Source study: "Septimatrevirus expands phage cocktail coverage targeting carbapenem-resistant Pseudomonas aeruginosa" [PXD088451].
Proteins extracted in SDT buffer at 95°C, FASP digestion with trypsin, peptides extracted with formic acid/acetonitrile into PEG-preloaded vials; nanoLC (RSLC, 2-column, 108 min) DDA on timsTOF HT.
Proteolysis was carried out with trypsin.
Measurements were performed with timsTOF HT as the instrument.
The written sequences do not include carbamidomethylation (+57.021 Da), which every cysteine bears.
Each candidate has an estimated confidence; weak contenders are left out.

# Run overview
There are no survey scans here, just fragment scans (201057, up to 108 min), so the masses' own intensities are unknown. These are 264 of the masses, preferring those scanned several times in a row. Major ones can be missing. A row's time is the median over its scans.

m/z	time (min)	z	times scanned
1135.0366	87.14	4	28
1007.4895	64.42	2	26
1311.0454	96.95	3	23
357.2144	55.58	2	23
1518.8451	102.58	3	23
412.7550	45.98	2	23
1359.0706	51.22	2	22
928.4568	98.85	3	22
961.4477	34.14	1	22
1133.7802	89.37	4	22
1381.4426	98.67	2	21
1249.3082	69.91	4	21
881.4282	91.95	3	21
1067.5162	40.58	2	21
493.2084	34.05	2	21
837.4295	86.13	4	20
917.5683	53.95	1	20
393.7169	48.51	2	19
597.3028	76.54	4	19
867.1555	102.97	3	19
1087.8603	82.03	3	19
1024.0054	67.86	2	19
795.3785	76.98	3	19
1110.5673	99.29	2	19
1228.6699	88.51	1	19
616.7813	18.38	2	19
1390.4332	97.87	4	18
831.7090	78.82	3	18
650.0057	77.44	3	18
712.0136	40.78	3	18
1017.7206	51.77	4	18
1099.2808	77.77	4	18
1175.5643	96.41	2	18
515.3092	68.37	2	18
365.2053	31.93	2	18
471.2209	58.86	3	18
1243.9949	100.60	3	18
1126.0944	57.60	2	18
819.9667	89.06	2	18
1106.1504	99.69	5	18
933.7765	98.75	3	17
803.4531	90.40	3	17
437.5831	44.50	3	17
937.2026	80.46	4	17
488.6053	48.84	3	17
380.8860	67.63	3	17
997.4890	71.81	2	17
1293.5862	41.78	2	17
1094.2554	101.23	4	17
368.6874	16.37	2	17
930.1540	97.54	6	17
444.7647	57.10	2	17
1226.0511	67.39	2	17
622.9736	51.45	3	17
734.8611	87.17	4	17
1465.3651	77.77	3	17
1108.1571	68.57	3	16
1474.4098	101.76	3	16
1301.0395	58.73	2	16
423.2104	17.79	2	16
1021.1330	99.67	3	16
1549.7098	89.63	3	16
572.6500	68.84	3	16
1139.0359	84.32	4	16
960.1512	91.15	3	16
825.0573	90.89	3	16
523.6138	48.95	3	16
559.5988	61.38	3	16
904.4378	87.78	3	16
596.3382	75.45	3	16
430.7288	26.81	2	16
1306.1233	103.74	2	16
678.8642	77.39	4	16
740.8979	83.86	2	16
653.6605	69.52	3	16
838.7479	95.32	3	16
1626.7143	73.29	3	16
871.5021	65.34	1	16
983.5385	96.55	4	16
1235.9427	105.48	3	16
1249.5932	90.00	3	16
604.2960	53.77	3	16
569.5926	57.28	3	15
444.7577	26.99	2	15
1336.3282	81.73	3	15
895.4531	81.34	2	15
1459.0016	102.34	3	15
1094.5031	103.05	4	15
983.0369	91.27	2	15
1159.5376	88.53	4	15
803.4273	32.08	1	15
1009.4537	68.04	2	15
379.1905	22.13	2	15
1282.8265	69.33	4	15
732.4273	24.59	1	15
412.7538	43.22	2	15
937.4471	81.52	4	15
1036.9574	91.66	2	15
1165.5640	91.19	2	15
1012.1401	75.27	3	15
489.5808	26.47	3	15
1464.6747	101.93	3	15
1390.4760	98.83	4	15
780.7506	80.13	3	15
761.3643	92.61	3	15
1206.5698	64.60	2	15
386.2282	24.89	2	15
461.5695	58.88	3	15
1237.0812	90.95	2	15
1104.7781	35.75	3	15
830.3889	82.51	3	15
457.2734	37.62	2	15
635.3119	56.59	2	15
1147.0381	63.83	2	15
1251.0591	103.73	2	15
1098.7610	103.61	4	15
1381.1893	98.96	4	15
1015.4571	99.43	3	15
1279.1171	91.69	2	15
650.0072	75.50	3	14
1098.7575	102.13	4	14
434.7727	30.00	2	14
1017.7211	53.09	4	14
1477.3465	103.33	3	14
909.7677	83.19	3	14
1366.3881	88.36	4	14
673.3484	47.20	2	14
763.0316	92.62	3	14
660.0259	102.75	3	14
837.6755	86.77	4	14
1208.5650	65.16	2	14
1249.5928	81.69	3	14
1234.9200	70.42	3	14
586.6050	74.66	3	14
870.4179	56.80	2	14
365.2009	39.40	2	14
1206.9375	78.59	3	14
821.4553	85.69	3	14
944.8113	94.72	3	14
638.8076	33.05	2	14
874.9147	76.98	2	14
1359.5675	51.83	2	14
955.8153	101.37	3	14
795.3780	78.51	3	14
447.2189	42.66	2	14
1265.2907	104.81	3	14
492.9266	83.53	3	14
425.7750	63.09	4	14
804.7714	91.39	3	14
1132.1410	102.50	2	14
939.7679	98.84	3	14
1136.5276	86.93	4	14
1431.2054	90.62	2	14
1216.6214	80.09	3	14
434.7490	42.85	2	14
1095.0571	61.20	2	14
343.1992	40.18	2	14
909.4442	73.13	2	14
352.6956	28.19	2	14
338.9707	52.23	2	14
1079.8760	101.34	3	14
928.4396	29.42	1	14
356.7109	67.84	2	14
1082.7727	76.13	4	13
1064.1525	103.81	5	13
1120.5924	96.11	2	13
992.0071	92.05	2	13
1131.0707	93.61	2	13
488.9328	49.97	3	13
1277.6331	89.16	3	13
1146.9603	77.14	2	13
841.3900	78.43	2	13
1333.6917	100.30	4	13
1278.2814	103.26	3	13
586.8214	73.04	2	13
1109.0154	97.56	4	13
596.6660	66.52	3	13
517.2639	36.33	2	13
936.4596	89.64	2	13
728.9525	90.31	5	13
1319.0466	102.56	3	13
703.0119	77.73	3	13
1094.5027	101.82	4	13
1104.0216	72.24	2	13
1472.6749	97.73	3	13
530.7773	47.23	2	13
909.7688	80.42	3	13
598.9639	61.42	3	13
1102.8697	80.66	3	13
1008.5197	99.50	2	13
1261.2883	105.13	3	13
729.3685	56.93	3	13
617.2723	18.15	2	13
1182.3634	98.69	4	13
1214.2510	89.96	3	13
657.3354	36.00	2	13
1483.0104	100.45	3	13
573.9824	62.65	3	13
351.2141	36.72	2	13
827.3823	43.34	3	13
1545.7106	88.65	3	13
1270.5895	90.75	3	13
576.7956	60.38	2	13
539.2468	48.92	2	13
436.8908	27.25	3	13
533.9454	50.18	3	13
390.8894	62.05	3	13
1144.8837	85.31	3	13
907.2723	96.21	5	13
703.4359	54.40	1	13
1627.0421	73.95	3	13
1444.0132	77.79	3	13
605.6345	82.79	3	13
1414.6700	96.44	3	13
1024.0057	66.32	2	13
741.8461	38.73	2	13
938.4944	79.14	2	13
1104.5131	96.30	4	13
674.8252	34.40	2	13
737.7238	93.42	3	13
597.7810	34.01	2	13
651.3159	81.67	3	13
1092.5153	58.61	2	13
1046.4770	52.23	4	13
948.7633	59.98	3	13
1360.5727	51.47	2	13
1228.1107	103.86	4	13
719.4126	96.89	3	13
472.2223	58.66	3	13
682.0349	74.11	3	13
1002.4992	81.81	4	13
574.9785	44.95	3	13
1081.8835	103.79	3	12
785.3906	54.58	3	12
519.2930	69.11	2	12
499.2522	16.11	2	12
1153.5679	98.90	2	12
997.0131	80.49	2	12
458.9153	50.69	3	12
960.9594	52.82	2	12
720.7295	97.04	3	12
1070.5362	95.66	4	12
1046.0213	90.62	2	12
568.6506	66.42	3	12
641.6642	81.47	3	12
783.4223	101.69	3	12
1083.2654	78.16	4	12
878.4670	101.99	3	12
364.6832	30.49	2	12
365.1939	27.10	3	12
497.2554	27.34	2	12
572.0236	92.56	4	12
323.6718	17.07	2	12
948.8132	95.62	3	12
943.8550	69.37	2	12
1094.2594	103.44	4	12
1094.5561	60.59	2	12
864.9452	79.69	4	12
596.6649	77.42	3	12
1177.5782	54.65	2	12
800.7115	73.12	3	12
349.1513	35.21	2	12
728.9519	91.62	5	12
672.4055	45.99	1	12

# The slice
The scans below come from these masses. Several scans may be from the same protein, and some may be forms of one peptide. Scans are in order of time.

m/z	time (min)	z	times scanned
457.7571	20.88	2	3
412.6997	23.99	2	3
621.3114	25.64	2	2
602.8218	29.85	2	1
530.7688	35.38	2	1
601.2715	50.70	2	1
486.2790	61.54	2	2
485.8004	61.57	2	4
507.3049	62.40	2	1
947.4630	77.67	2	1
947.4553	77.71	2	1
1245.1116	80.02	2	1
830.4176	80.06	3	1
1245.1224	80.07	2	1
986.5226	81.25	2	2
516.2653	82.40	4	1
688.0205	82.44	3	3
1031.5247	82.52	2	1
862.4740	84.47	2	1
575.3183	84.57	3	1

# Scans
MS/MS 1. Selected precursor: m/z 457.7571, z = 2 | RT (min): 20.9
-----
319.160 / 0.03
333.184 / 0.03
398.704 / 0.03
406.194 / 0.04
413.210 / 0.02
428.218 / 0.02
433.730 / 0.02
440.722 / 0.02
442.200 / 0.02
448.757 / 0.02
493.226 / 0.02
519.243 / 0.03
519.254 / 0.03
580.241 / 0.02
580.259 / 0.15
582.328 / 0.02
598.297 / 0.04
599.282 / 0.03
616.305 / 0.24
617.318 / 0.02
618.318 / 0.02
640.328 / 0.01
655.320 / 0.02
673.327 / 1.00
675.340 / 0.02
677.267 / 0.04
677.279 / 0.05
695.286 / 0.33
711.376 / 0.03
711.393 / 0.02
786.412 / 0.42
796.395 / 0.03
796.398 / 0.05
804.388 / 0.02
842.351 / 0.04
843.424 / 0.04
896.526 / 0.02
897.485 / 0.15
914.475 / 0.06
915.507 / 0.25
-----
Possible peptides:
1. KLGPGEASR (high)
Fragment ions:
-----
319.160 / 0.03 = n/a
333.184 / 0.03 = n/a
398.704 / 0.03 = n/a
406.194 / 0.04 = n/a
413.210 / 0.02 = n/a
428.218 / 0.02 = n/a
433.730 / 0.02 = n/a
440.722 / 0.02 = n/a
442.200 / 0.02 = n/a
448.757 / 0.02 = parent-H2O²⁺
493.226 / 0.02 = n/a
519.243 / 0.03 = n/a
519.254 / 0.03 = y5
580.241 / 0.02 = n/a
580.259 / 0.15 = n/a
582.328 / 0.02 = b6
598.297 / 0.04 = y6-H2O
599.282 / 0.03 = y6-NH3
616.305 / 0.24 = y6
617.318 / 0.02 = n/a
618.318 / 0.02 = n/a
640.328 / 0.01 = n/a
655.320 / 0.02 = y7-H2O
673.327 / 1.00 = y7
675.340 / 0.02 = n/a
677.267 / 0.04 = n/a
677.279 / 0.05 = n/a
695.286 / 0.33 = n/a
711.376 / 0.03 = n/a
711.393 / 0.02 = n/a
786.412 / 0.42 = y8
796.395 / 0.03 = n/a
796.398 / 0.05 = n/a
804.388 / 0.02 = n/a
842.351 / 0.04 = n/a
843.424 / 0.04 = n/a
896.526 / 0.02 = n/a
897.485 / 0.15 = n/a
914.475 / 0.06 = n/a
915.507 / 0.25 = n/a
-----
Likely co-fragmented peptide: AFDSSSDGK, charge 2, m/z 457.20; its peaks: y3 = 319.160 | y4 = 406.194 | y5 = 493.226 | y6 = 580.259 | y7 = 695.286 | y8 = 842.351

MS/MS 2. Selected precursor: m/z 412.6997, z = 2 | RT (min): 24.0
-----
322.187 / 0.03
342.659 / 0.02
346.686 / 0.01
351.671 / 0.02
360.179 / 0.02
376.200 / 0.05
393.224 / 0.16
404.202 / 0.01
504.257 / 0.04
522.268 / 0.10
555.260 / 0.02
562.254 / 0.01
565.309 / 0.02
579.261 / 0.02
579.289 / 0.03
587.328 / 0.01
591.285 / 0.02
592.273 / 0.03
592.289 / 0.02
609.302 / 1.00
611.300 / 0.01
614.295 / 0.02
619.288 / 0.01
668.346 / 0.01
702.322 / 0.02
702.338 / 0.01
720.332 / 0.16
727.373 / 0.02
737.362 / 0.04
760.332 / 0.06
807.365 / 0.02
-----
Possible peptides:
1. SQSEAFR (high)
Fragment ions:
-----
322.187 / 0.03 = y2
342.659 / 0.02 = n/a
346.686 / 0.01 = n/a
351.671 / 0.02 = n/a
360.179 / 0.02 = y6-H2O²⁺
376.200 / 0.05 = y3-NH3
393.224 / 0.16 = y3
404.202 / 0.01 = n/a
504.257 / 0.04 = y4-H2O
522.268 / 0.10 = y4
555.260 / 0.02 = n/a
562.254 / 0.01 = n/a
565.309 / 0.02 = n/a
579.261 / 0.02 = n/a
579.289 / 0.03 = n/a
587.328 / 0.01 = n/a
591.285 / 0.02 = y5-H2O
592.273 / 0.03 = y5-NH3
592.289 / 0.02 = n/a
609.302 / 1.00 = y5
611.300 / 0.01 = n/a
614.295 / 0.02 = n/a
619.288 / 0.01 = n/a
668.346 / 0.01 = n/a
702.322 / 0.02 = n/a
702.338 / 0.01 = n/a
720.332 / 0.16 = y6-NH3
727.373 / 0.02 = n/a
737.362 / 0.04 = y6
760.332 / 0.06 = n/a
807.365 / 0.02 = n/a
-----

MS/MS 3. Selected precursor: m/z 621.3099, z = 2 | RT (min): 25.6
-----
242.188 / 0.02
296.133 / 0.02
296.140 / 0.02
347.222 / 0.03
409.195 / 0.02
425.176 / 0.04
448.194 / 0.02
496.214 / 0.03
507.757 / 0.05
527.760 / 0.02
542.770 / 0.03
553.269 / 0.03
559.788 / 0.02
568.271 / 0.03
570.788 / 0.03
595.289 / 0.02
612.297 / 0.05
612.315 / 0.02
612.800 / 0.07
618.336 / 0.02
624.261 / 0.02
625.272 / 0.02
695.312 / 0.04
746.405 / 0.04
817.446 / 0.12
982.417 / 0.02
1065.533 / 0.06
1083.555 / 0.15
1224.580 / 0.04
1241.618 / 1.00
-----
Possible peptides:
1. TGHEAQAAESLK (high)
Fragment ions:
-----
242.188 / 0.02 = y2-H2O
296.133 / 0.02 = b3
296.140 / 0.02 = n/a
347.222 / 0.03 = n/a
409.195 / 0.02 = n/a
425.176 / 0.04 = b4
448.194 / 0.02 = b9²⁺
496.214 / 0.03 = b5
507.757 / 0.05 = n/a
527.760 / 0.02 = n/a
542.770 / 0.03 = n/a
553.269 / 0.03 = n/a
559.788 / 0.02 = n/a
568.271 / 0.03 = n/a
570.788 / 0.03 = y11²⁺
595.289 / 0.02 = n/a
612.297 / 0.05 = parent-H2O²⁺
612.315 / 0.02 = n/a
612.800 / 0.07 = parent-NH3²⁺
618.336 / 0.02 = y6
624.261 / 0.02 = n/a
625.272 / 0.02 = n/a
695.312 / 0.04 = b7
746.405 / 0.04 = y7
817.446 / 0.12 = y8
982.417 / 0.02 = b10
1065.533 / 0.06 = y10-H2O
1083.555 / 0.15 = y10
1224.580 / 0.04 = n/a
1241.618 / 1.00 = n/a
-----

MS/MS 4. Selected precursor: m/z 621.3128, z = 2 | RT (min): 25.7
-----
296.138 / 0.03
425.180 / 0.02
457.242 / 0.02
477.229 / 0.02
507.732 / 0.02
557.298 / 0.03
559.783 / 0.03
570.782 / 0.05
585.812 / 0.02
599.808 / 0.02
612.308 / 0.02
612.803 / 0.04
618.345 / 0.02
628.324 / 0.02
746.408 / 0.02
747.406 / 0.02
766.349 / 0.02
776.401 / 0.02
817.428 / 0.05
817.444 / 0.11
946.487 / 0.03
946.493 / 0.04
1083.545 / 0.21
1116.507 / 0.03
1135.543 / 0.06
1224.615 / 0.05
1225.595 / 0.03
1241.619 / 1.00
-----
Same precursor as scan 3 and at about the same time. Recurring here: that scan's b3, b4, y6, y7, y8, y10 and y11²⁺.
Possible peptides:
1. TGHEAQAAESLK (high)
Fragment ions:
-----
296.138 / 0.03 = b3
425.180 / 0.02 = b4
457.242 / 0.02 = n/a
477.229 / 0.02 = n/a
507.732 / 0.02 = n/a
557.298 / 0.03 = n/a
559.783 / 0.03 = n/a
570.782 / 0.05 = y11²⁺
585.812 / 0.02 = n/a
599.808 / 0.02 = n/a
612.308 / 0.02 = parent-H2O²⁺
612.803 / 0.04 = parent-NH3²⁺
618.345 / 0.02 = y6
628.324 / 0.02 = n/a
746.408 / 0.02 = y7
747.406 / 0.02 = n/a
766.349 / 0.02 = b8
776.401 / 0.02 = n/a
817.428 / 0.05 = n/a
817.444 / 0.11 = y8
946.487 / 0.03 = y9
946.493 / 0.04 = n/a
1083.545 / 0.21 = y10
1116.507 / 0.03 = n/a
1135.543 / 0.06 = n/a
1224.615 / 0.05 = n/a
1225.595 / 0.03 = n/a
1241.619 / 1.00 = parent
-----

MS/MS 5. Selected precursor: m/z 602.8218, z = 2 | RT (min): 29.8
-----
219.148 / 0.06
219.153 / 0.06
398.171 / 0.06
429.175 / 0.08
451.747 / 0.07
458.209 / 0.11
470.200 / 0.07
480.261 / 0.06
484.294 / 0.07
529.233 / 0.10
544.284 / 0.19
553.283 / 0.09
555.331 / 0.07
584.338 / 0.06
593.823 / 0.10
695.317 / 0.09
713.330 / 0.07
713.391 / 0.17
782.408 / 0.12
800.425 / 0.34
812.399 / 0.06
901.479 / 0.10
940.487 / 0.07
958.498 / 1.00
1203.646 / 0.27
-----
Possible peptides:
1. VFGTSGTAHTVK (high)
Fragment ions:
-----
219.148 / 0.06 = a2
219.153 / 0.06 = n/a
398.171 / 0.06 = n/a
429.175 / 0.08 = n/a
451.747 / 0.07 = n/a
458.209 / 0.11 = n/a
470.200 / 0.07 = n/a
480.261 / 0.06 = n/a
484.294 / 0.07 = y4
529.233 / 0.10 = n/a
544.284 / 0.19 = y11-H2O²⁺
553.283 / 0.09 = y11²⁺
555.331 / 0.07 = y5
584.338 / 0.06 = n/a
593.823 / 0.10 = parent-H2O²⁺
695.317 / 0.09 = n/a
713.330 / 0.07 = n/a
713.391 / 0.17 = y7
782.408 / 0.12 = y8-H2O
800.425 / 0.34 = y8
812.399 / 0.06 = n/a
901.479 / 0.10 = y9
940.487 / 0.07 = y10-H2O
958.498 / 1.00 = y10
1203.646 / 0.27 = n/a
-----

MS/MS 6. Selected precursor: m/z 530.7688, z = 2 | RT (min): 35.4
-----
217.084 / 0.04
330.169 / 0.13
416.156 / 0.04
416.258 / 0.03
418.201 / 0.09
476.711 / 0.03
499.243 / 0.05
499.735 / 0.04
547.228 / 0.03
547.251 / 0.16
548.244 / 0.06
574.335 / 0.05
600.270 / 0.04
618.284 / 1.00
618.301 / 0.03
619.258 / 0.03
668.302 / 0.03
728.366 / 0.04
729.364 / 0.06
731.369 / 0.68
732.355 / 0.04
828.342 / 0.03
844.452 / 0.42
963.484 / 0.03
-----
Possible peptides:
1. SELIAENER (high)
Fragment ions:
-----
217.084 / 0.04 = b2
330.169 / 0.13 = b3
416.156 / 0.04 = n/a
416.258 / 0.03 = n/a
418.201 / 0.09 = y3
476.711 / 0.03 = n/a
499.243 / 0.05 = n/a
499.735 / 0.04 = n/a
547.228 / 0.03 = n/a
547.251 / 0.16 = y4
548.244 / 0.06 = n/a
574.335 / 0.05 = n/a
600.270 / 0.04 = y5-H2O
618.284 / 1.00 = y5
618.301 / 0.03 = n/a
619.258 / 0.03 = n/a
668.302 / 0.03 = n/a
728.366 / 0.04 = n/a
729.364 / 0.06 = n/a
731.369 / 0.68 = y6
732.355 / 0.04 = n/a
828.342 / 0.03 = n/a
844.452 / 0.42 = y7
963.484 / 0.03 = n/a
-----

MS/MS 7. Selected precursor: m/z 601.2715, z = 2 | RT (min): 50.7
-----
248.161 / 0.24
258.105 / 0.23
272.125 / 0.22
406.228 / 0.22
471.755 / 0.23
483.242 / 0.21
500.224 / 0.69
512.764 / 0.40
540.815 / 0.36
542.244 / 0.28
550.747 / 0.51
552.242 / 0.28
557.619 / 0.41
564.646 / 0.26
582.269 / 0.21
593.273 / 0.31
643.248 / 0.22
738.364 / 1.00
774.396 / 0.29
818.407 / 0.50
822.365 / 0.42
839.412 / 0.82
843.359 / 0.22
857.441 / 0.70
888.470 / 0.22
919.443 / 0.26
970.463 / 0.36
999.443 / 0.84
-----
Possible peptides:
1. TTCTGVEMFR (fairly high)
Fragment ions:
-----
248.161 / 0.24 = n/a
258.105 / 0.23 = n/a
272.125 / 0.22 = n/a
406.228 / 0.22 = n/a
471.755 / 0.23 = n/a
483.242 / 0.21 = n/a
500.224 / 0.69 = y8²⁺
512.764 / 0.40 = n/a
540.815 / 0.36 = n/a
542.244 / 0.28 = n/a
550.747 / 0.51 = y9²⁺
552.242 / 0.28 = n/a
557.619 / 0.41 = n/a
564.646 / 0.26 = n/a
582.269 / 0.21 = y4
593.273 / 0.31 = n/a
643.248 / 0.22 = n/a
738.364 / 1.00 = y6
774.396 / 0.29 = n/a
818.407 / 0.50 = n/a
822.365 / 0.42 = n/a
839.412 / 0.82 = y7
843.359 / 0.22 = n/a
857.441 / 0.70 = n/a
888.470 / 0.22 = n/a
919.443 / 0.26 = n/a
970.463 / 0.36 = n/a
999.443 / 0.84 = y8
-----

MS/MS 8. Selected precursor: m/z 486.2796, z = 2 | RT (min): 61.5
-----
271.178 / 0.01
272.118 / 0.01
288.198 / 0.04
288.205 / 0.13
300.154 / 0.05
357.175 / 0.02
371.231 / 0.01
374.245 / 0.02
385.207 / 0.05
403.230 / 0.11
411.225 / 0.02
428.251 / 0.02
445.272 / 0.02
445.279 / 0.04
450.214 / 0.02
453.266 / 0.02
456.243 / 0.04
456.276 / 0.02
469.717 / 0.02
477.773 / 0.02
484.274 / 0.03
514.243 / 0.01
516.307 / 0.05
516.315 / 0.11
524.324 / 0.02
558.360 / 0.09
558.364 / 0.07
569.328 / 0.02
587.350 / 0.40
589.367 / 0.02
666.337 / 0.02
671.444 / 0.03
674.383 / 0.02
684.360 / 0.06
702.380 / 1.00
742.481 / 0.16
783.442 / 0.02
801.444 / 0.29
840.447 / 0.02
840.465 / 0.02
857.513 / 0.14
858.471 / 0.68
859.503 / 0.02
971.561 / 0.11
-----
Possible peptides:
1. LGVDAIDLR (high)
Fragment ions:
-----
271.178 / 0.01 = y2-NH3
272.118 / 0.01 = n/a
288.198 / 0.04 = n/a
288.205 / 0.13 = y2
300.154 / 0.05 = internal DAI
357.175 / 0.02 = n/a
371.231 / 0.01 = n/a
374.245 / 0.02 = n/a
385.207 / 0.05 = b4
403.230 / 0.11 = y3
411.225 / 0.02 = n/a
428.251 / 0.02 = a5
445.272 / 0.02 = n/a
445.279 / 0.04 = n/a
450.214 / 0.02 = n/a
453.266 / 0.02 = n/a
456.243 / 0.04 = b5
456.276 / 0.02 = n/a
469.717 / 0.02 = n/a
477.773 / 0.02 = parent-NH3²⁺
484.274 / 0.03 = n/a
514.243 / 0.01 = n/a
516.307 / 0.05 = n/a
516.315 / 0.11 = y4
524.324 / 0.02 = n/a
558.360 / 0.09 = n/a
558.364 / 0.07 = n/a
569.328 / 0.02 = b6
587.350 / 0.40 = y5
589.367 / 0.02 = n/a
666.337 / 0.02 = b7-H2O
671.444 / 0.03 = n/a
674.383 / 0.02 = n/a
684.360 / 0.06 = b7
702.380 / 1.00 = y6
742.481 / 0.16 = n/a
783.442 / 0.02 = y7-H2O
801.444 / 0.29 = y7
840.447 / 0.02 = n/a
840.465 / 0.02 = y8-H2O
857.513 / 0.14 = n/a
858.471 / 0.68 = y8
859.503 / 0.02 = n/a
971.561 / 0.11 = n/a
-----

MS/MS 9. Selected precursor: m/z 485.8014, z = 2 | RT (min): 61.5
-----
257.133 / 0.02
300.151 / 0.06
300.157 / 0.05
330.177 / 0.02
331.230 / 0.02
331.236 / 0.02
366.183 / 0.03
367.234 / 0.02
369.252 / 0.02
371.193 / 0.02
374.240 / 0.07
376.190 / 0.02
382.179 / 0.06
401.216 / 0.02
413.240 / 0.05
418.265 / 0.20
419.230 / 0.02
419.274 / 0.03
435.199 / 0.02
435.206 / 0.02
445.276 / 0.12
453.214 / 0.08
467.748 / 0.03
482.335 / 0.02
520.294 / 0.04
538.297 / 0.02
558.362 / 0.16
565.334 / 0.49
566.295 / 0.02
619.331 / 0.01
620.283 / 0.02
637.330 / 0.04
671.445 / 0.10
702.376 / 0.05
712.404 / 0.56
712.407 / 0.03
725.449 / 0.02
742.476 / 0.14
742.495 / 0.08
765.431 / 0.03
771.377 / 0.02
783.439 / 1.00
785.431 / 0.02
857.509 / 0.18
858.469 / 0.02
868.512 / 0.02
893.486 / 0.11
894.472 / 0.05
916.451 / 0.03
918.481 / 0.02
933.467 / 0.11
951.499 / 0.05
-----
Possible peptides:
1. LDALIAINK (high)
Fragment ions:
-----
257.133 / 0.02 = n/a
300.151 / 0.06 = n/a
300.157 / 0.05 = b3
330.177 / 0.02 = n/a
331.230 / 0.02 = n/a
331.236 / 0.02 = n/a
366.183 / 0.03 = n/a
367.234 / 0.02 = n/a
369.252 / 0.02 = n/a
371.193 / 0.02 = n/a
374.240 / 0.07 = y3
376.190 / 0.02 = n/a
382.179 / 0.06 = n/a
401.216 / 0.02 = n/a
413.240 / 0.05 = b4
418.265 / 0.20 = n/a
419.230 / 0.02 = n/a
419.274 / 0.03 = n/a
435.199 / 0.02 = n/a
435.206 / 0.02 = n/a
445.276 / 0.12 = y4
453.214 / 0.08 = n/a
467.748 / 0.03 = n/a
482.335 / 0.02 = n/a
520.294 / 0.04 = n/a
538.297 / 0.02 = n/a
558.362 / 0.16 = y5
565.334 / 0.49 = n/a
566.295 / 0.02 = n/a
619.331 / 0.01 = n/a
620.283 / 0.02 = n/a
637.330 / 0.04 = n/a
671.445 / 0.10 = y6
702.376 / 0.05 = n/a
712.404 / 0.56 = n/a
712.407 / 0.03 = n/a
725.449 / 0.02 = y7-NH3
742.476 / 0.14 = y7
742.495 / 0.08 = n/a
765.431 / 0.03 = n/a
771.377 / 0.02 = n/a
783.439 / 1.00 = n/a
785.431 / 0.02 = n/a
857.509 / 0.18 = y8
858.469 / 0.02 = n/a
868.512 / 0.02 = n/a
893.486 / 0.11 = n/a
894.472 / 0.05 = n/a
916.451 / 0.03 = n/a
918.481 / 0.02 = n/a
933.467 / 0.11 = n/a
951.499 / 0.05 = n/a
-----
Likely co-fragmented peptide: GQAFFSLAK, charge 2, m/z 484.76; its peaks: y3 = 331.236 | y4 = 418.265 | y5 = 565.334 | y6 = 712.404 | y7 = 783.439

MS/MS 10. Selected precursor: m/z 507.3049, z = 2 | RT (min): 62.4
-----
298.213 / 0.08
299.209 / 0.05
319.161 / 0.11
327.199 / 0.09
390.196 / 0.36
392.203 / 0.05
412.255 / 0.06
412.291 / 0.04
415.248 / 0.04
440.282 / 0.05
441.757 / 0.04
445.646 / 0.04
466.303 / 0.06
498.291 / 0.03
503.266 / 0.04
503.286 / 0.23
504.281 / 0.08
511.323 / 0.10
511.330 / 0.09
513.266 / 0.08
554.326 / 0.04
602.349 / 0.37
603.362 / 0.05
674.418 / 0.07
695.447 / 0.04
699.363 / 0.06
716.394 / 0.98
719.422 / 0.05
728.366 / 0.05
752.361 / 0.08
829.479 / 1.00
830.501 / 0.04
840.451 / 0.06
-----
Possible peptides:
1. ALLNVIADGK (high)
Fragment ions:
-----
298.213 / 0.08 = b3
299.209 / 0.05 = n/a
319.161 / 0.11 = y3
327.199 / 0.09 = n/a
390.196 / 0.36 = y4
392.203 / 0.05 = n/a
412.255 / 0.06 = b4
412.291 / 0.04 = n/a
415.248 / 0.04 = y8²⁺
440.282 / 0.05 = n/a
441.757 / 0.04 = n/a
445.646 / 0.04 = n/a
466.303 / 0.06 = n/a
498.291 / 0.03 = parent-H2O²⁺
503.266 / 0.04 = n/a
503.286 / 0.23 = y5
504.281 / 0.08 = n/a
511.323 / 0.10 = b5
511.330 / 0.09 = n/a
513.266 / 0.08 = n/a
554.326 / 0.04 = n/a
602.349 / 0.37 = y6
603.362 / 0.05 = n/a
674.418 / 0.07 = n/a
695.447 / 0.04 = b7
699.363 / 0.06 = y7-NH3
716.394 / 0.98 = y7
719.422 / 0.05 = n/a
728.366 / 0.05 = n/a
752.361 / 0.08 = n/a
829.479 / 1.00 = y8
830.501 / 0.04 = n/a
840.451 / 0.06 = n/a
-----

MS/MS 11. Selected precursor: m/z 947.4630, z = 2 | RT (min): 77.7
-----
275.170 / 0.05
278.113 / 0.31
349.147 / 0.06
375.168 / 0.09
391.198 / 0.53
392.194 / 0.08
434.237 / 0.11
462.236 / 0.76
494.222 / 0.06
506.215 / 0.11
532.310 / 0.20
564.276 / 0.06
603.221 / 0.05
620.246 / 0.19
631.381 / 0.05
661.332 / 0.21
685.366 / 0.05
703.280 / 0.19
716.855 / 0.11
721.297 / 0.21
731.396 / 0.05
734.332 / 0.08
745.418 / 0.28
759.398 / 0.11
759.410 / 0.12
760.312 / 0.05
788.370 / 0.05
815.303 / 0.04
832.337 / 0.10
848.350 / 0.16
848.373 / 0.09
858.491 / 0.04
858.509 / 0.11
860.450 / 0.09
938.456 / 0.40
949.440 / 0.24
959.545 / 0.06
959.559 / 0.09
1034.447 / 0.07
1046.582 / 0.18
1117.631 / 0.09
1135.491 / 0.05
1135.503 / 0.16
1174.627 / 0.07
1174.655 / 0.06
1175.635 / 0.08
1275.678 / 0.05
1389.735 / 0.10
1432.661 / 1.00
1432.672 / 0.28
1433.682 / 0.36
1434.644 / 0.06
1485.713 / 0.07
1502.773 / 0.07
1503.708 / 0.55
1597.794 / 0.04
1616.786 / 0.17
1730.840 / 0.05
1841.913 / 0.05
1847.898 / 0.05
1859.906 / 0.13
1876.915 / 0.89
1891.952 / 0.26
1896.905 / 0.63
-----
Possible peptides:
1. YNIAPSLTWNIDDDTR (fairly high)
Fragment ions:
-----
275.170 / 0.05 = n/a
278.113 / 0.31 = b2
349.147 / 0.06 = n/a
375.168 / 0.09 = n/a
391.198 / 0.53 = b3
392.194 / 0.08 = n/a
434.237 / 0.11 = a4
462.236 / 0.76 = b4
494.222 / 0.06 = n/a
506.215 / 0.11 = y4
532.310 / 0.20 = n/a
564.276 / 0.06 = n/a
603.221 / 0.05 = n/a
620.246 / 0.19 = n/a
631.381 / 0.05 = n/a
661.332 / 0.21 = n/a
685.366 / 0.05 = n/a
703.280 / 0.19 = n/a
716.855 / 0.11 = n/a
721.297 / 0.21 = n/a
731.396 / 0.05 = n/a
734.332 / 0.08 = y6
745.418 / 0.28 = n/a
759.398 / 0.11 = b7
759.410 / 0.12 = n/a
760.312 / 0.05 = n/a
788.370 / 0.05 = n/a
815.303 / 0.04 = n/a
832.337 / 0.10 = n/a
848.350 / 0.16 = n/a
848.373 / 0.09 = y7
858.491 / 0.04 = n/a
858.509 / 0.11 = n/a
860.450 / 0.09 = b8
938.456 / 0.40 = parent-H2O²⁺
949.440 / 0.24 = n/a
959.545 / 0.06 = n/a
959.559 / 0.09 = n/a
1034.447 / 0.07 = y8
1046.582 / 0.18 = n/a
1117.631 / 0.09 = n/a
1135.491 / 0.05 = n/a
1135.503 / 0.16 = y9
1174.627 / 0.07 = n/a
1174.655 / 0.06 = n/a
1175.635 / 0.08 = n/a
1275.678 / 0.05 = n/a
1389.735 / 0.10 = n/a
1432.661 / 1.00 = n/a
1432.672 / 0.28 = y12
1433.682 / 0.36 = y12 iso1
1434.644 / 0.06 = n/a
1485.713 / 0.07 = b13-H2O
1502.773 / 0.07 = n/a
1503.708 / 0.55 = b13
1597.794 / 0.04 = n/a
1616.786 / 0.17 = y14
1730.840 / 0.05 = y15
1841.913 / 0.05 = n/a
1847.898 / 0.05 = n/a
1859.906 / 0.13 = n/a
1876.915 / 0.89 = n/a
1891.952 / 0.26 = n/a
1896.905 / 0.63 = n/a
-----

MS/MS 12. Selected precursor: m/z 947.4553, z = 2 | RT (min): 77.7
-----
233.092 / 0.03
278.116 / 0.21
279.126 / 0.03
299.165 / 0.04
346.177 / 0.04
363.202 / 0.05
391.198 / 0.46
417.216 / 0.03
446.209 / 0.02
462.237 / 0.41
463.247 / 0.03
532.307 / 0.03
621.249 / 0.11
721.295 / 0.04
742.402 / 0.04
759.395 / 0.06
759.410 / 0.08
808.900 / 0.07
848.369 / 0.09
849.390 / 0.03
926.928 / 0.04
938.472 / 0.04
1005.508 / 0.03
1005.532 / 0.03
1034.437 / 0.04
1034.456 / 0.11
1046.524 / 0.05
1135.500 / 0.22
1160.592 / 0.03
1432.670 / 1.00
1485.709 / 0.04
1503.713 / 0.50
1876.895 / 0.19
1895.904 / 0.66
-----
Same precursor as scan 11 and at about the same time. Recurring here: scan 11's b3, b4, b7, b13, y7, y8, y9 and y12.
Possible peptides:
1. YNIAPSLTWNIDDDTR (high)
Fragment ions:
-----
233.092 / 0.03 = n/a
278.116 / 0.21 = b2
279.126 / 0.03 = n/a
299.165 / 0.04 = n/a
346.177 / 0.04 = n/a
363.202 / 0.05 = a3
391.198 / 0.46 = b3
417.216 / 0.03 = n/a
446.209 / 0.02 = n/a
462.237 / 0.41 = b4
463.247 / 0.03 = n/a
532.307 / 0.03 = n/a
621.249 / 0.11 = y5
721.295 / 0.04 = n/a
742.402 / 0.04 = n/a
759.395 / 0.06 = n/a
759.410 / 0.08 = b7
808.900 / 0.07 = y14²⁺
848.369 / 0.09 = y7
849.390 / 0.03 = n/a
926.928 / 0.04 = n/a
938.472 / 0.04 = n/a
1005.508 / 0.03 = n/a
1005.532 / 0.03 = n/a
1034.437 / 0.04 = n/a
1034.456 / 0.11 = y8
1046.524 / 0.05 = b9
1135.500 / 0.22 = y9
1160.592 / 0.03 = b10
1432.670 / 1.00 = y12
1485.709 / 0.04 = b13-H2O
1503.713 / 0.50 = b13
1876.895 / 0.19 = n/a
1895.904 / 0.66 = n/a
-----

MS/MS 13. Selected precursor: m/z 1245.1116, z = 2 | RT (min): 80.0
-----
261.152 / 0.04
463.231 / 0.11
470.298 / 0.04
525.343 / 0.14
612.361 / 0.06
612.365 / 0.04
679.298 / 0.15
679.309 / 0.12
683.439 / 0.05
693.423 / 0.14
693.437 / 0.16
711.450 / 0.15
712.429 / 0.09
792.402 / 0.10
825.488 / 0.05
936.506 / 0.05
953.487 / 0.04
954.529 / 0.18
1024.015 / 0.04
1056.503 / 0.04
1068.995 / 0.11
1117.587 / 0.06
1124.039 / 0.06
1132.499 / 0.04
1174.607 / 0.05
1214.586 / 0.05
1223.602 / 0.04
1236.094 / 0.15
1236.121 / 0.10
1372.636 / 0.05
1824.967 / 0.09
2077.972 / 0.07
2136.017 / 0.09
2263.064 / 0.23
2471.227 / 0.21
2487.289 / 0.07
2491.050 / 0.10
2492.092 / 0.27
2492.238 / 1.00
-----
Possible peptides:
1. LLQGLSVGGEYGTSATYLSEMANK (high)
Fragment ions:
-----
261.152 / 0.04 = y2
463.231 / 0.11 = y4
470.298 / 0.04 = n/a
525.343 / 0.14 = b5
612.361 / 0.06 = n/a
612.365 / 0.04 = b6
679.298 / 0.15 = n/a
679.309 / 0.12 = y6
683.439 / 0.05 = n/a
693.423 / 0.14 = b7-H2O
693.437 / 0.16 = n/a
711.450 / 0.15 = b7
712.429 / 0.09 = n/a
792.402 / 0.10 = y7
825.488 / 0.05 = b9
936.506 / 0.05 = b10-H2O
953.487 / 0.04 = n/a
954.529 / 0.18 = b10
1024.015 / 0.04 = n/a
1056.503 / 0.04 = y9
1068.995 / 0.11 = n/a
1117.587 / 0.06 = b11
1124.039 / 0.06 = n/a
1132.499 / 0.04 = n/a
1174.607 / 0.05 = b12
1214.586 / 0.05 = y11
1223.602 / 0.04 = n/a
1236.094 / 0.15 = n/a
1236.121 / 0.10 = parent-H2O²⁺
1372.636 / 0.05 = y13
1824.967 / 0.09 = n/a
2077.972 / 0.07 = y20
2136.017 / 0.09 = n/a
2263.064 / 0.23 = y22
2471.227 / 0.21 = n/a
2487.289 / 0.07 = n/a
2491.050 / 0.10 = n/a
2492.092 / 0.27 = n/a
2492.238 / 1.00 = n/a
-----

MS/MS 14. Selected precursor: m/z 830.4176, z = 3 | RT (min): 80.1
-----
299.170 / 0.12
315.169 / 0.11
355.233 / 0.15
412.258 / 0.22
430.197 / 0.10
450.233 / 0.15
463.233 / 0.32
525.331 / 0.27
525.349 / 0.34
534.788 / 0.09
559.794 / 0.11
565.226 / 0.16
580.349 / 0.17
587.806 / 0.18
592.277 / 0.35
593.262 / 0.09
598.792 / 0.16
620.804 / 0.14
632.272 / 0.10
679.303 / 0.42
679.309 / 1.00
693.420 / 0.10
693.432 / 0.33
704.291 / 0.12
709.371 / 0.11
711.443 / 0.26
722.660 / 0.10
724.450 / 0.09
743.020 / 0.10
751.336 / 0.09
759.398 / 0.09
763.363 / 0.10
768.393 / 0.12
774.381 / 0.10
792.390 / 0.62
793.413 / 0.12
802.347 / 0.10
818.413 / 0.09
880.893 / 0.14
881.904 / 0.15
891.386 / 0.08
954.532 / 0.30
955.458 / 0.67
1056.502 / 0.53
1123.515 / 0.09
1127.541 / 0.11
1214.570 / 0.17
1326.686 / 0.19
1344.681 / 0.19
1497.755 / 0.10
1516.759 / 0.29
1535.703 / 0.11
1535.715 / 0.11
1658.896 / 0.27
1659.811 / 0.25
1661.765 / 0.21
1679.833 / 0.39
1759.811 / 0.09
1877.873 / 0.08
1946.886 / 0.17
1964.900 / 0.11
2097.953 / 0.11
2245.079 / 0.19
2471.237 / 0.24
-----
Same neutral mass as scan 13, in a different charge state and at about the same time. Recurring here: scan 13's b5, b7, b10, y4, y6, y7, y9 and y11.
Possible peptides:
1. LLQGLSVGGEYGTSATYLSEMANK (high)
Fragment ions:
-----
299.170 / 0.12 = internal LQG
315.169 / 0.11 = y3-NH3
355.233 / 0.15 = b3
412.258 / 0.22 = b4
430.197 / 0.10 = n/a
450.233 / 0.15 = n/a
463.233 / 0.32 = y4
525.331 / 0.27 = b5
525.349 / 0.34 = n/a
534.788 / 0.09 = n/a
559.794 / 0.11 = n/a
565.226 / 0.16 = n/a
580.349 / 0.17 = n/a
587.806 / 0.18 = n/a
592.277 / 0.35 = y5
593.262 / 0.09 = n/a
598.792 / 0.16 = y11-H2O²⁺
620.804 / 0.14 = n/a
632.272 / 0.10 = n/a
679.303 / 0.42 = n/a
679.309 / 1.00 = y6
693.420 / 0.10 = n/a
693.432 / 0.33 = b7-H2O
704.291 / 0.12 = n/a
709.371 / 0.11 = n/a
711.443 / 0.26 = b7
722.660 / 0.10 = n/a
724.450 / 0.09 = n/a
743.020 / 0.10 = n/a
751.336 / 0.09 = n/a
759.398 / 0.09 = n/a
763.363 / 0.10 = n/a
768.393 / 0.12 = n/a
774.381 / 0.10 = y7-H2O
792.390 / 0.62 = y7
793.413 / 0.12 = n/a
802.347 / 0.10 = n/a
818.413 / 0.09 = n/a
880.893 / 0.14 = y17-H2O²⁺
881.904 / 0.15 = n/a
891.386 / 0.08 = n/a
954.532 / 0.30 = b10
955.458 / 0.67 = y8
1056.502 / 0.53 = y9
1123.515 / 0.09 = y22-NH3²⁺
1127.541 / 0.11 = y10
1214.570 / 0.17 = y11
1326.686 / 0.19 = n/a
1344.681 / 0.19 = b14-H2O
1497.755 / 0.10 = n/a
1516.759 / 0.29 = b16-H2O
1535.703 / 0.11 = y14
1535.715 / 0.11 = n/a
1658.896 / 0.27 = n/a
1659.811 / 0.25 = n/a
1661.765 / 0.21 = n/a
1679.833 / 0.39 = b17-H2O
1759.811 / 0.09 = n/a
1877.873 / 0.08 = y18
1946.886 / 0.17 = y19-H2O
1964.900 / 0.11 = y19
2097.953 / 0.11 = n/a
2245.079 / 0.19 = y22-H2O
2471.237 / 0.24 = n/a
-----

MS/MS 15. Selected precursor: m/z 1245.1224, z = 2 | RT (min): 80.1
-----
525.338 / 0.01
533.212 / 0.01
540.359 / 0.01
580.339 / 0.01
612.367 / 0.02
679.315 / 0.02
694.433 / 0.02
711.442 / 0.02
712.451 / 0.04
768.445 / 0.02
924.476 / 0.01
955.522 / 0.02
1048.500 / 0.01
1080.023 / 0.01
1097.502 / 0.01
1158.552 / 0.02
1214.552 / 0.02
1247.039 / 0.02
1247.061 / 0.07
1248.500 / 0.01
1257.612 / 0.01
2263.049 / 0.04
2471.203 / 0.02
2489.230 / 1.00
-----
The same neutral mass as scan 14, at another charge and at about the same time. Shared peaks include scan 14's b5, b7, y6 and y11.
Possible peptides:
1. LLQGLSVGGEYGTSATYLSEMANK (fairly high)
Fragment ions:
-----
525.338 / 0.01 = b5
533.212 / 0.01 = n/a
540.359 / 0.01 = n/a
580.339 / 0.01 = n/a
612.367 / 0.02 = b6
679.315 / 0.02 = y6
694.433 / 0.02 = n/a
711.442 / 0.02 = b7
712.451 / 0.04 = n/a
768.445 / 0.02 = n/a
924.476 / 0.01 = n/a
955.522 / 0.02 = n/a
1048.500 / 0.01 = n/a
1080.023 / 0.01 = n/a
1097.502 / 0.01 = n/a
1158.552 / 0.02 = n/a
1214.552 / 0.02 = y11
1247.039 / 0.02 = n/a
1247.061 / 0.07 = n/a
1248.500 / 0.01 = n/a
1257.612 / 0.01 = n/a
2263.049 / 0.04 = y22
2471.203 / 0.02 = n/a
2489.230 / 1.00 = parent
-----

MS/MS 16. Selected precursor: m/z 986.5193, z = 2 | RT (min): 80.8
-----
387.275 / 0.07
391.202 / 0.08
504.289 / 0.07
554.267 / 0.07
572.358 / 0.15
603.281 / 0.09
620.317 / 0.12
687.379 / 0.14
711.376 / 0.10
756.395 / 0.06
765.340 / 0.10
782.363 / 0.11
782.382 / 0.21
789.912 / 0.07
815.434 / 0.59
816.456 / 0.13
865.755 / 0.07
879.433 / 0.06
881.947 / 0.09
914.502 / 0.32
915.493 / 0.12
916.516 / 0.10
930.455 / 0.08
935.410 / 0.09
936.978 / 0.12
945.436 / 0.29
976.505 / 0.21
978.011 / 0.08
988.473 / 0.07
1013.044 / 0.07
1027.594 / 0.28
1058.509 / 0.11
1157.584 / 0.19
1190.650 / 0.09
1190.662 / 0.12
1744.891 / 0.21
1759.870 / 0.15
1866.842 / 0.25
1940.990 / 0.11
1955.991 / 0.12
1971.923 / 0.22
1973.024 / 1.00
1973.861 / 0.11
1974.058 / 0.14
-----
Possible peptides:
1. VQYLDYYLVQDGQLVR (high)
Fragment ions:
-----
387.275 / 0.07 = y3
391.202 / 0.08 = b3
504.289 / 0.07 = b4
554.267 / 0.07 = n/a
572.358 / 0.15 = y5
603.281 / 0.09 = n/a
620.317 / 0.12 = n/a
687.379 / 0.14 = y6
711.376 / 0.10 = n/a
756.395 / 0.06 = n/a
765.340 / 0.10 = b6-NH3
782.363 / 0.11 = b6
782.382 / 0.21 = n/a
789.912 / 0.07 = n/a
815.434 / 0.59 = y7
816.456 / 0.13 = n/a
865.755 / 0.07 = n/a
879.433 / 0.06 = n/a
881.947 / 0.09 = n/a
914.502 / 0.32 = y8
915.493 / 0.12 = n/a
916.516 / 0.10 = n/a
930.455 / 0.08 = n/a
935.410 / 0.09 = n/a
936.978 / 0.12 = y15²⁺
945.436 / 0.29 = b7
976.505 / 0.21 = n/a
978.011 / 0.08 = parent-NH3²⁺
988.473 / 0.07 = n/a
1013.044 / 0.07 = n/a
1027.594 / 0.28 = y9
1058.509 / 0.11 = b8
1157.584 / 0.19 = b9
1190.650 / 0.09 = y10
1190.662 / 0.12 = n/a
1744.891 / 0.21 = y14
1759.870 / 0.15 = n/a
1866.842 / 0.25 = n/a
1940.990 / 0.11 = n/a
1955.991 / 0.12 = n/a
1971.923 / 0.22 = n/a
1973.024 / 1.00 = n/a
1973.861 / 0.11 = n/a
1974.058 / 0.14 = n/a
-----

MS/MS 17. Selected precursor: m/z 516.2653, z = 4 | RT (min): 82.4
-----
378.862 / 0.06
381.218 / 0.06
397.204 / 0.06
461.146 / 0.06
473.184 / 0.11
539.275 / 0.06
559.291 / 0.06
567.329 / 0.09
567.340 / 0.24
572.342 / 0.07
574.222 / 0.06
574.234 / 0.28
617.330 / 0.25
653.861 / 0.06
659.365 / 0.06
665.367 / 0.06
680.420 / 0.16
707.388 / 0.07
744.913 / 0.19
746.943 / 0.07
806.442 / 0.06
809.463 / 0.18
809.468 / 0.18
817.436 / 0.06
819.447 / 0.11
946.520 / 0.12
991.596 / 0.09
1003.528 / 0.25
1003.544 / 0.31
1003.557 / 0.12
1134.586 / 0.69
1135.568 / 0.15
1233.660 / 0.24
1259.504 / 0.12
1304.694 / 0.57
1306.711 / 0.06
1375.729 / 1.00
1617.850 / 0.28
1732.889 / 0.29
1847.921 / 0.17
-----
Possible peptides:
1. LTDDEIAAVMGHEIAHALR (high)
Fragment ions:
-----
378.862 / 0.06 = y10³⁺
381.218 / 0.06 = n/a
397.204 / 0.06 = n/a
461.146 / 0.06 = n/a
473.184 / 0.11 = n/a
539.275 / 0.06 = n/a
559.291 / 0.06 = y10-NH3²⁺
567.329 / 0.09 = n/a
567.340 / 0.24 = y5
572.342 / 0.07 = n/a
574.222 / 0.06 = n/a
574.234 / 0.28 = b5
617.330 / 0.25 = y11²⁺
653.861 / 0.06 = n/a
659.365 / 0.06 = n/a
665.367 / 0.06 = n/a
680.420 / 0.16 = y6
707.388 / 0.07 = n/a
744.913 / 0.19 = y14²⁺
746.943 / 0.07 = n/a
806.442 / 0.06 = n/a
809.463 / 0.18 = y7
809.468 / 0.18 = n/a
817.436 / 0.06 = n/a
819.447 / 0.11 = n/a
946.520 / 0.12 = y8
991.596 / 0.09 = n/a
1003.528 / 0.25 = n/a
1003.544 / 0.31 = y9
1003.557 / 0.12 = n/a
1134.586 / 0.69 = y10
1135.568 / 0.15 = n/a
1233.660 / 0.24 = y11
1259.504 / 0.12 = n/a
1304.694 / 0.57 = y12
1306.711 / 0.06 = n/a
1375.729 / 1.00 = y13
1617.850 / 0.28 = y15
1732.889 / 0.29 = y16
1847.921 / 0.17 = y17
-----

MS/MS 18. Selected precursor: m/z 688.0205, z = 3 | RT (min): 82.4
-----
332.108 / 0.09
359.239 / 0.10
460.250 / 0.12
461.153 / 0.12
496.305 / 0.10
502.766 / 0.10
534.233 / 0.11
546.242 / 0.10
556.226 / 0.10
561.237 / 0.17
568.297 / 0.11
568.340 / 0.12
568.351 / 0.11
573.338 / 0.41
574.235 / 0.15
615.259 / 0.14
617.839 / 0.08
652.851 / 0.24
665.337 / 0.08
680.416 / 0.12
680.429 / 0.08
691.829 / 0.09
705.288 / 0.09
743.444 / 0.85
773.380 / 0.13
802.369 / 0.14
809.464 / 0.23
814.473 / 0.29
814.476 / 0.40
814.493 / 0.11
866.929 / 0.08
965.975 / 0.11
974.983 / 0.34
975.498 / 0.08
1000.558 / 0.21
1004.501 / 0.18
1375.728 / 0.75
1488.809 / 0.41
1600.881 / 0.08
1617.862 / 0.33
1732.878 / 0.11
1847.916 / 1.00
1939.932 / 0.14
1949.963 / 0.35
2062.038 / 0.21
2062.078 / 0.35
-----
The same neutral mass as scan 17, in a different charge state and at about the same time. The peaks in common include scan 17's b5, y6, y7, y13, y15, y16 and y17.
Possible peptides:
1. LTDDEIAAVMGHEIAHALR (high)
Fragment ions:
-----
332.108 / 0.09 = internal TDD
359.239 / 0.10 = y3
460.250 / 0.12 = n/a
461.153 / 0.12 = internal TDDE
496.305 / 0.10 = y4
502.766 / 0.10 = n/a
534.233 / 0.11 = n/a
546.242 / 0.10 = a5
556.226 / 0.10 = b5-H2O
561.237 / 0.17 = n/a
568.297 / 0.11 = n/a
568.340 / 0.12 = n/a
568.351 / 0.11 = n/a
573.338 / 0.41 = n/a
574.235 / 0.15 = b5
615.259 / 0.14 = n/a
617.839 / 0.08 = n/a
652.851 / 0.24 = y12²⁺
665.337 / 0.08 = n/a
680.416 / 0.12 = y6
680.429 / 0.08 = n/a
691.829 / 0.09 = b13²⁺
705.288 / 0.09 = n/a
743.444 / 0.85 = n/a
773.380 / 0.13 = n/a
802.369 / 0.14 = n/a
809.464 / 0.23 = y7
814.473 / 0.29 = n/a
814.476 / 0.40 = n/a
814.493 / 0.11 = n/a
866.929 / 0.08 = y16²⁺
965.975 / 0.11 = y18-H2O²⁺
974.983 / 0.34 = y18²⁺
975.498 / 0.08 = n/a
1000.558 / 0.21 = n/a
1004.501 / 0.18 = n/a
1375.728 / 0.75 = y13
1488.809 / 0.41 = y14
1600.881 / 0.08 = n/a
1617.862 / 0.33 = y15
1732.878 / 0.11 = y16
1847.916 / 1.00 = y17
1939.932 / 0.14 = n/a
1949.963 / 0.35 = n/a
2062.038 / 0.21 = parent
2062.078 / 0.35 = n/a
-----

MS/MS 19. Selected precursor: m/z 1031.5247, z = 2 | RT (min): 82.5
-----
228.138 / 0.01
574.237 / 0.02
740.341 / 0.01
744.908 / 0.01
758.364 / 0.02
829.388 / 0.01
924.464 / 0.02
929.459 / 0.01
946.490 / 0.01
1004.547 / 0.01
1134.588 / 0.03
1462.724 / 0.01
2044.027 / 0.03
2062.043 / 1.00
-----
The same neutral mass as scan 17, at another charge and at about the same time. Recurring here: that scan's b5, y10 and y14²⁺.
Possible peptides:
1. LTDDEIAAVMGHEIAHALR (fairly high)
Fragment ions:
-----
228.138 / 0.01 = n/a
574.237 / 0.02 = b5
740.341 / 0.01 = b7-H2O
744.908 / 0.01 = y14²⁺
758.364 / 0.02 = b7
829.388 / 0.01 = b8
924.464 / 0.02 = y17²⁺
929.459 / 0.01 = n/a
946.490 / 0.01 = n/a
1004.547 / 0.01 = n/a
1134.588 / 0.03 = y10
1462.724 / 0.01 = n/a
2044.027 / 0.03 = n/a
2062.043 / 1.00 = parent
-----

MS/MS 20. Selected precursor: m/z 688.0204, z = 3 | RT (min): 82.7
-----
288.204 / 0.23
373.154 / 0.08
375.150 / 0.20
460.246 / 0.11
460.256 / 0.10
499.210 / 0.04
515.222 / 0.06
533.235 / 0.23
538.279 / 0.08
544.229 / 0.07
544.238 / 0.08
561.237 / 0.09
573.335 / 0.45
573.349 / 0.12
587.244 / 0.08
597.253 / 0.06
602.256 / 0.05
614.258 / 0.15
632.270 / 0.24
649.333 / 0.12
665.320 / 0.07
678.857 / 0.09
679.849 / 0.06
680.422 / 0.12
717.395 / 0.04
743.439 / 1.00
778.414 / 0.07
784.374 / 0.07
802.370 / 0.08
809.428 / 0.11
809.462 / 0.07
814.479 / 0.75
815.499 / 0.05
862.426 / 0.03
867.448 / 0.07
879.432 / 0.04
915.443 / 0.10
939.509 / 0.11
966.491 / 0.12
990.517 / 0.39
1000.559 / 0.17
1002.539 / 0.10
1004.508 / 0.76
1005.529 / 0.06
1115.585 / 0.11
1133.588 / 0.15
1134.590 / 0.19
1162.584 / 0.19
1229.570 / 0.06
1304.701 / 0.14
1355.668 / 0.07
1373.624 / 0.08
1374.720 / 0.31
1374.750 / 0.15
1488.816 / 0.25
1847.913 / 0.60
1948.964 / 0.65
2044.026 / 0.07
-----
Same precursor as scan 18 and at about the same time. Shared peaks include that scan's y6, y7, y14 and y17.
Possible peptides:
1. LTDDEIAAVMGHEIAHALR (high)
Fragment ions:
-----
288.204 / 0.23 = y2
373.154 / 0.08 = n/a
375.150 / 0.20 = n/a
460.246 / 0.11 = n/a
460.256 / 0.10 = n/a
499.210 / 0.04 = n/a
515.222 / 0.06 = n/a
533.235 / 0.23 = n/a
538.279 / 0.08 = n/a
544.229 / 0.07 = n/a
544.238 / 0.08 = n/a
561.237 / 0.09 = n/a
573.335 / 0.45 = n/a
573.349 / 0.12 = n/a
587.244 / 0.08 = n/a
597.253 / 0.06 = n/a
602.256 / 0.05 = n/a
614.258 / 0.15 = n/a
632.270 / 0.24 = n/a
649.333 / 0.12 = n/a
665.320 / 0.07 = n/a
678.857 / 0.09 = n/a
679.849 / 0.06 = y13-NH3²⁺
680.422 / 0.12 = y6
717.395 / 0.04 = n/a
743.439 / 1.00 = n/a
778.414 / 0.07 = n/a
784.374 / 0.07 = n/a
802.370 / 0.08 = n/a
809.428 / 0.11 = y15²⁺
809.462 / 0.07 = y7
814.479 / 0.75 = n/a
815.499 / 0.05 = n/a
862.426 / 0.03 = n/a
867.448 / 0.07 = n/a
879.432 / 0.04 = n/a
915.443 / 0.10 = n/a
939.509 / 0.11 = n/a
966.491 / 0.12 = n/a
990.517 / 0.39 = n/a
1000.559 / 0.17 = n/a
1002.539 / 0.10 = n/a
1004.508 / 0.76 = n/a
1005.529 / 0.06 = n/a
1115.585 / 0.11 = n/a
1133.588 / 0.15 = n/a
1134.590 / 0.19 = y10
1162.584 / 0.19 = n/a
1229.570 / 0.06 = n/a
1304.701 / 0.14 = y12
1355.668 / 0.07 = n/a
1373.624 / 0.08 = n/a
1374.720 / 0.31 = n/a
1374.750 / 0.15 = n/a
1488.816 / 0.25 = y14
1847.913 / 0.60 = y17
1948.964 / 0.65 = y18
2044.026 / 0.07 = n/a
-----

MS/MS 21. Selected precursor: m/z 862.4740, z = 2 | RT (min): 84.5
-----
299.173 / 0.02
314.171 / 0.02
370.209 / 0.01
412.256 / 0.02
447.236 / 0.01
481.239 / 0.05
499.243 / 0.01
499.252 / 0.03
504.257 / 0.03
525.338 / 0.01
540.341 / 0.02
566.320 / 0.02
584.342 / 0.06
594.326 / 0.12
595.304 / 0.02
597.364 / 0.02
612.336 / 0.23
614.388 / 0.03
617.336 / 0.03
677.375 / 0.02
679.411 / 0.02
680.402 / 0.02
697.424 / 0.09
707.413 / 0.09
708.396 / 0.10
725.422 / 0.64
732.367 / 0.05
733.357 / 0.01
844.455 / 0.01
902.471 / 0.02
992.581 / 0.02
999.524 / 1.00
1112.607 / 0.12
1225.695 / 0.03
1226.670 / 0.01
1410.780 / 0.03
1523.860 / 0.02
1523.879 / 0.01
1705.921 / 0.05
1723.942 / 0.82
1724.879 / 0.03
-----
Possible peptides:
1. EALGQLIPGLDIGSQGR (high)
Fragment ions:
-----
299.173 / 0.02 = internal LGQ
314.171 / 0.02 = b3
370.209 / 0.01 = internal ALGQ
412.256 / 0.02 = internal LGQL
447.236 / 0.01 = y4
481.239 / 0.05 = b5-H2O
499.243 / 0.01 = n/a
499.252 / 0.03 = b5
504.257 / 0.03 = y5
525.338 / 0.01 = n/a
540.341 / 0.02 = n/a
566.320 / 0.02 = n/a
584.342 / 0.06 = a6
594.326 / 0.12 = b6-H2O
595.304 / 0.02 = b6-NH3
597.364 / 0.02 = n/a
612.336 / 0.23 = b6
614.388 / 0.03 = n/a
617.336 / 0.03 = y6
677.375 / 0.02 = y13²⁺
679.411 / 0.02 = n/a
680.402 / 0.02 = n/a
697.424 / 0.09 = a7
707.413 / 0.09 = b7-H2O
708.396 / 0.10 = b7-NH3
725.422 / 0.64 = b7
732.367 / 0.05 = y7
733.357 / 0.01 = n/a
844.455 / 0.01 = n/a
902.471 / 0.02 = y9
992.581 / 0.02 = b10
999.524 / 1.00 = y10
1112.607 / 0.12 = y11
1225.695 / 0.03 = y12
1226.670 / 0.01 = n/a
1410.780 / 0.03 = y14
1523.860 / 0.02 = y15
1523.879 / 0.01 = n/a
1705.921 / 0.05 = n/a
1723.942 / 0.82 = parent
1724.879 / 0.03 = n/a
-----

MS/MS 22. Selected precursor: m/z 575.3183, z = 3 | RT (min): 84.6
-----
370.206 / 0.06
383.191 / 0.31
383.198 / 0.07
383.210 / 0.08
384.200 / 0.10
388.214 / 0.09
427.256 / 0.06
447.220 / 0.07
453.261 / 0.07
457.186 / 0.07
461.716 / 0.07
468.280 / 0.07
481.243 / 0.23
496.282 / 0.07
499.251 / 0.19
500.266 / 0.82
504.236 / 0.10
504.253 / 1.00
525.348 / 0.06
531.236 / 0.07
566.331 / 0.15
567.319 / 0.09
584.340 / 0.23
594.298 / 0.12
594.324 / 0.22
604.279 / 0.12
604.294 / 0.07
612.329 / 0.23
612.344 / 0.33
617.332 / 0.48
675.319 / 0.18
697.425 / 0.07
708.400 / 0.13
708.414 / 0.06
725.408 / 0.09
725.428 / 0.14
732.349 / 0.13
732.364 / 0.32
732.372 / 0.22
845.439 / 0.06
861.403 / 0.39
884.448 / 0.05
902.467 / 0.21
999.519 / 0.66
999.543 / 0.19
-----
The same neutral mass as scan 21, at another charge and at about the same time. Shared peaks include scan 21's b5, b6, b7, y5, y6, y7, y9 and y10.
Possible peptides:
1. EALGQLIPGLDIGSQGR (high)
Fragment ions:
-----
370.206 / 0.06 = internal ALGQ
383.191 / 0.31 = internal PGLD
383.198 / 0.07 = n/a
383.210 / 0.08 = n/a
384.200 / 0.10 = n/a
388.214 / 0.09 = n/a
427.256 / 0.06 = n/a
447.220 / 0.07 = n/a
453.261 / 0.07 = n/a
457.186 / 0.07 = n/a
461.716 / 0.07 = n/a
468.280 / 0.07 = n/a
481.243 / 0.23 = b5-H2O
496.282 / 0.07 = n/a
499.251 / 0.19 = b5
500.266 / 0.82 = y10²⁺
504.236 / 0.10 = n/a
504.253 / 1.00 = y5
525.348 / 0.06 = n/a
531.236 / 0.07 = n/a
566.331 / 0.15 = n/a
567.319 / 0.09 = n/a
584.340 / 0.23 = a6
594.298 / 0.12 = n/a
594.324 / 0.22 = b6-H2O
604.279 / 0.12 = n/a
604.294 / 0.07 = n/a
612.329 / 0.23 = b6
612.344 / 0.33 = n/a
617.332 / 0.48 = y6
675.319 / 0.18 = n/a
697.425 / 0.07 = a7
708.400 / 0.13 = b7-NH3
708.414 / 0.06 = n/a
725.408 / 0.09 = n/a
725.428 / 0.14 = b7
732.349 / 0.13 = n/a
732.364 / 0.32 = y7
732.372 / 0.22 = n/a
845.439 / 0.06 = y8
861.403 / 0.39 = n/a
884.448 / 0.05 = y9-H2O
902.467 / 0.21 = y9
999.519 / 0.66 = y10
999.543 / 0.19 = n/a
-----

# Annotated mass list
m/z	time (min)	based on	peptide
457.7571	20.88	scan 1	KLGPGEASR
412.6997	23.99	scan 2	SQSEAFR
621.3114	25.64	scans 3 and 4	TGHEAQAAESLK
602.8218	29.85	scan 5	VFGTSGTAHTVK
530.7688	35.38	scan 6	SELIAENER
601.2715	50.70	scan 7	TTCTGVEMFR
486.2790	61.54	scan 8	LGVDAIDLR
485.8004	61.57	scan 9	LDALIAINK
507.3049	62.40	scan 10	ALLNVIADGK
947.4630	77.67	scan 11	YNIAPSLTWNIDDDTR
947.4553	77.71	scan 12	YNIAPSLTWNIDDDTR
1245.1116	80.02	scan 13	LLQGLSVGGEYGTSATYLSEMANK
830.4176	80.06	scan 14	LLQGLSVGGEYGTSATYLSEMANK
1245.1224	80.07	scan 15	LLQGLSVGGEYGTSATYLSEMANK
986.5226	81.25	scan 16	VQYLDYYLVQDGQLVR
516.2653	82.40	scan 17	LTDDEIAAVMGHEIAHALR
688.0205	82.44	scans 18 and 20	LTDDEIAAVMGHEIAHALR
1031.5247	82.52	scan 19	LTDDEIAAVMGHEIAHALR
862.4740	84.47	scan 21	EALGQLIPGLDIGSQGR
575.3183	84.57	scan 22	EALGQLIPGLDIGSQGR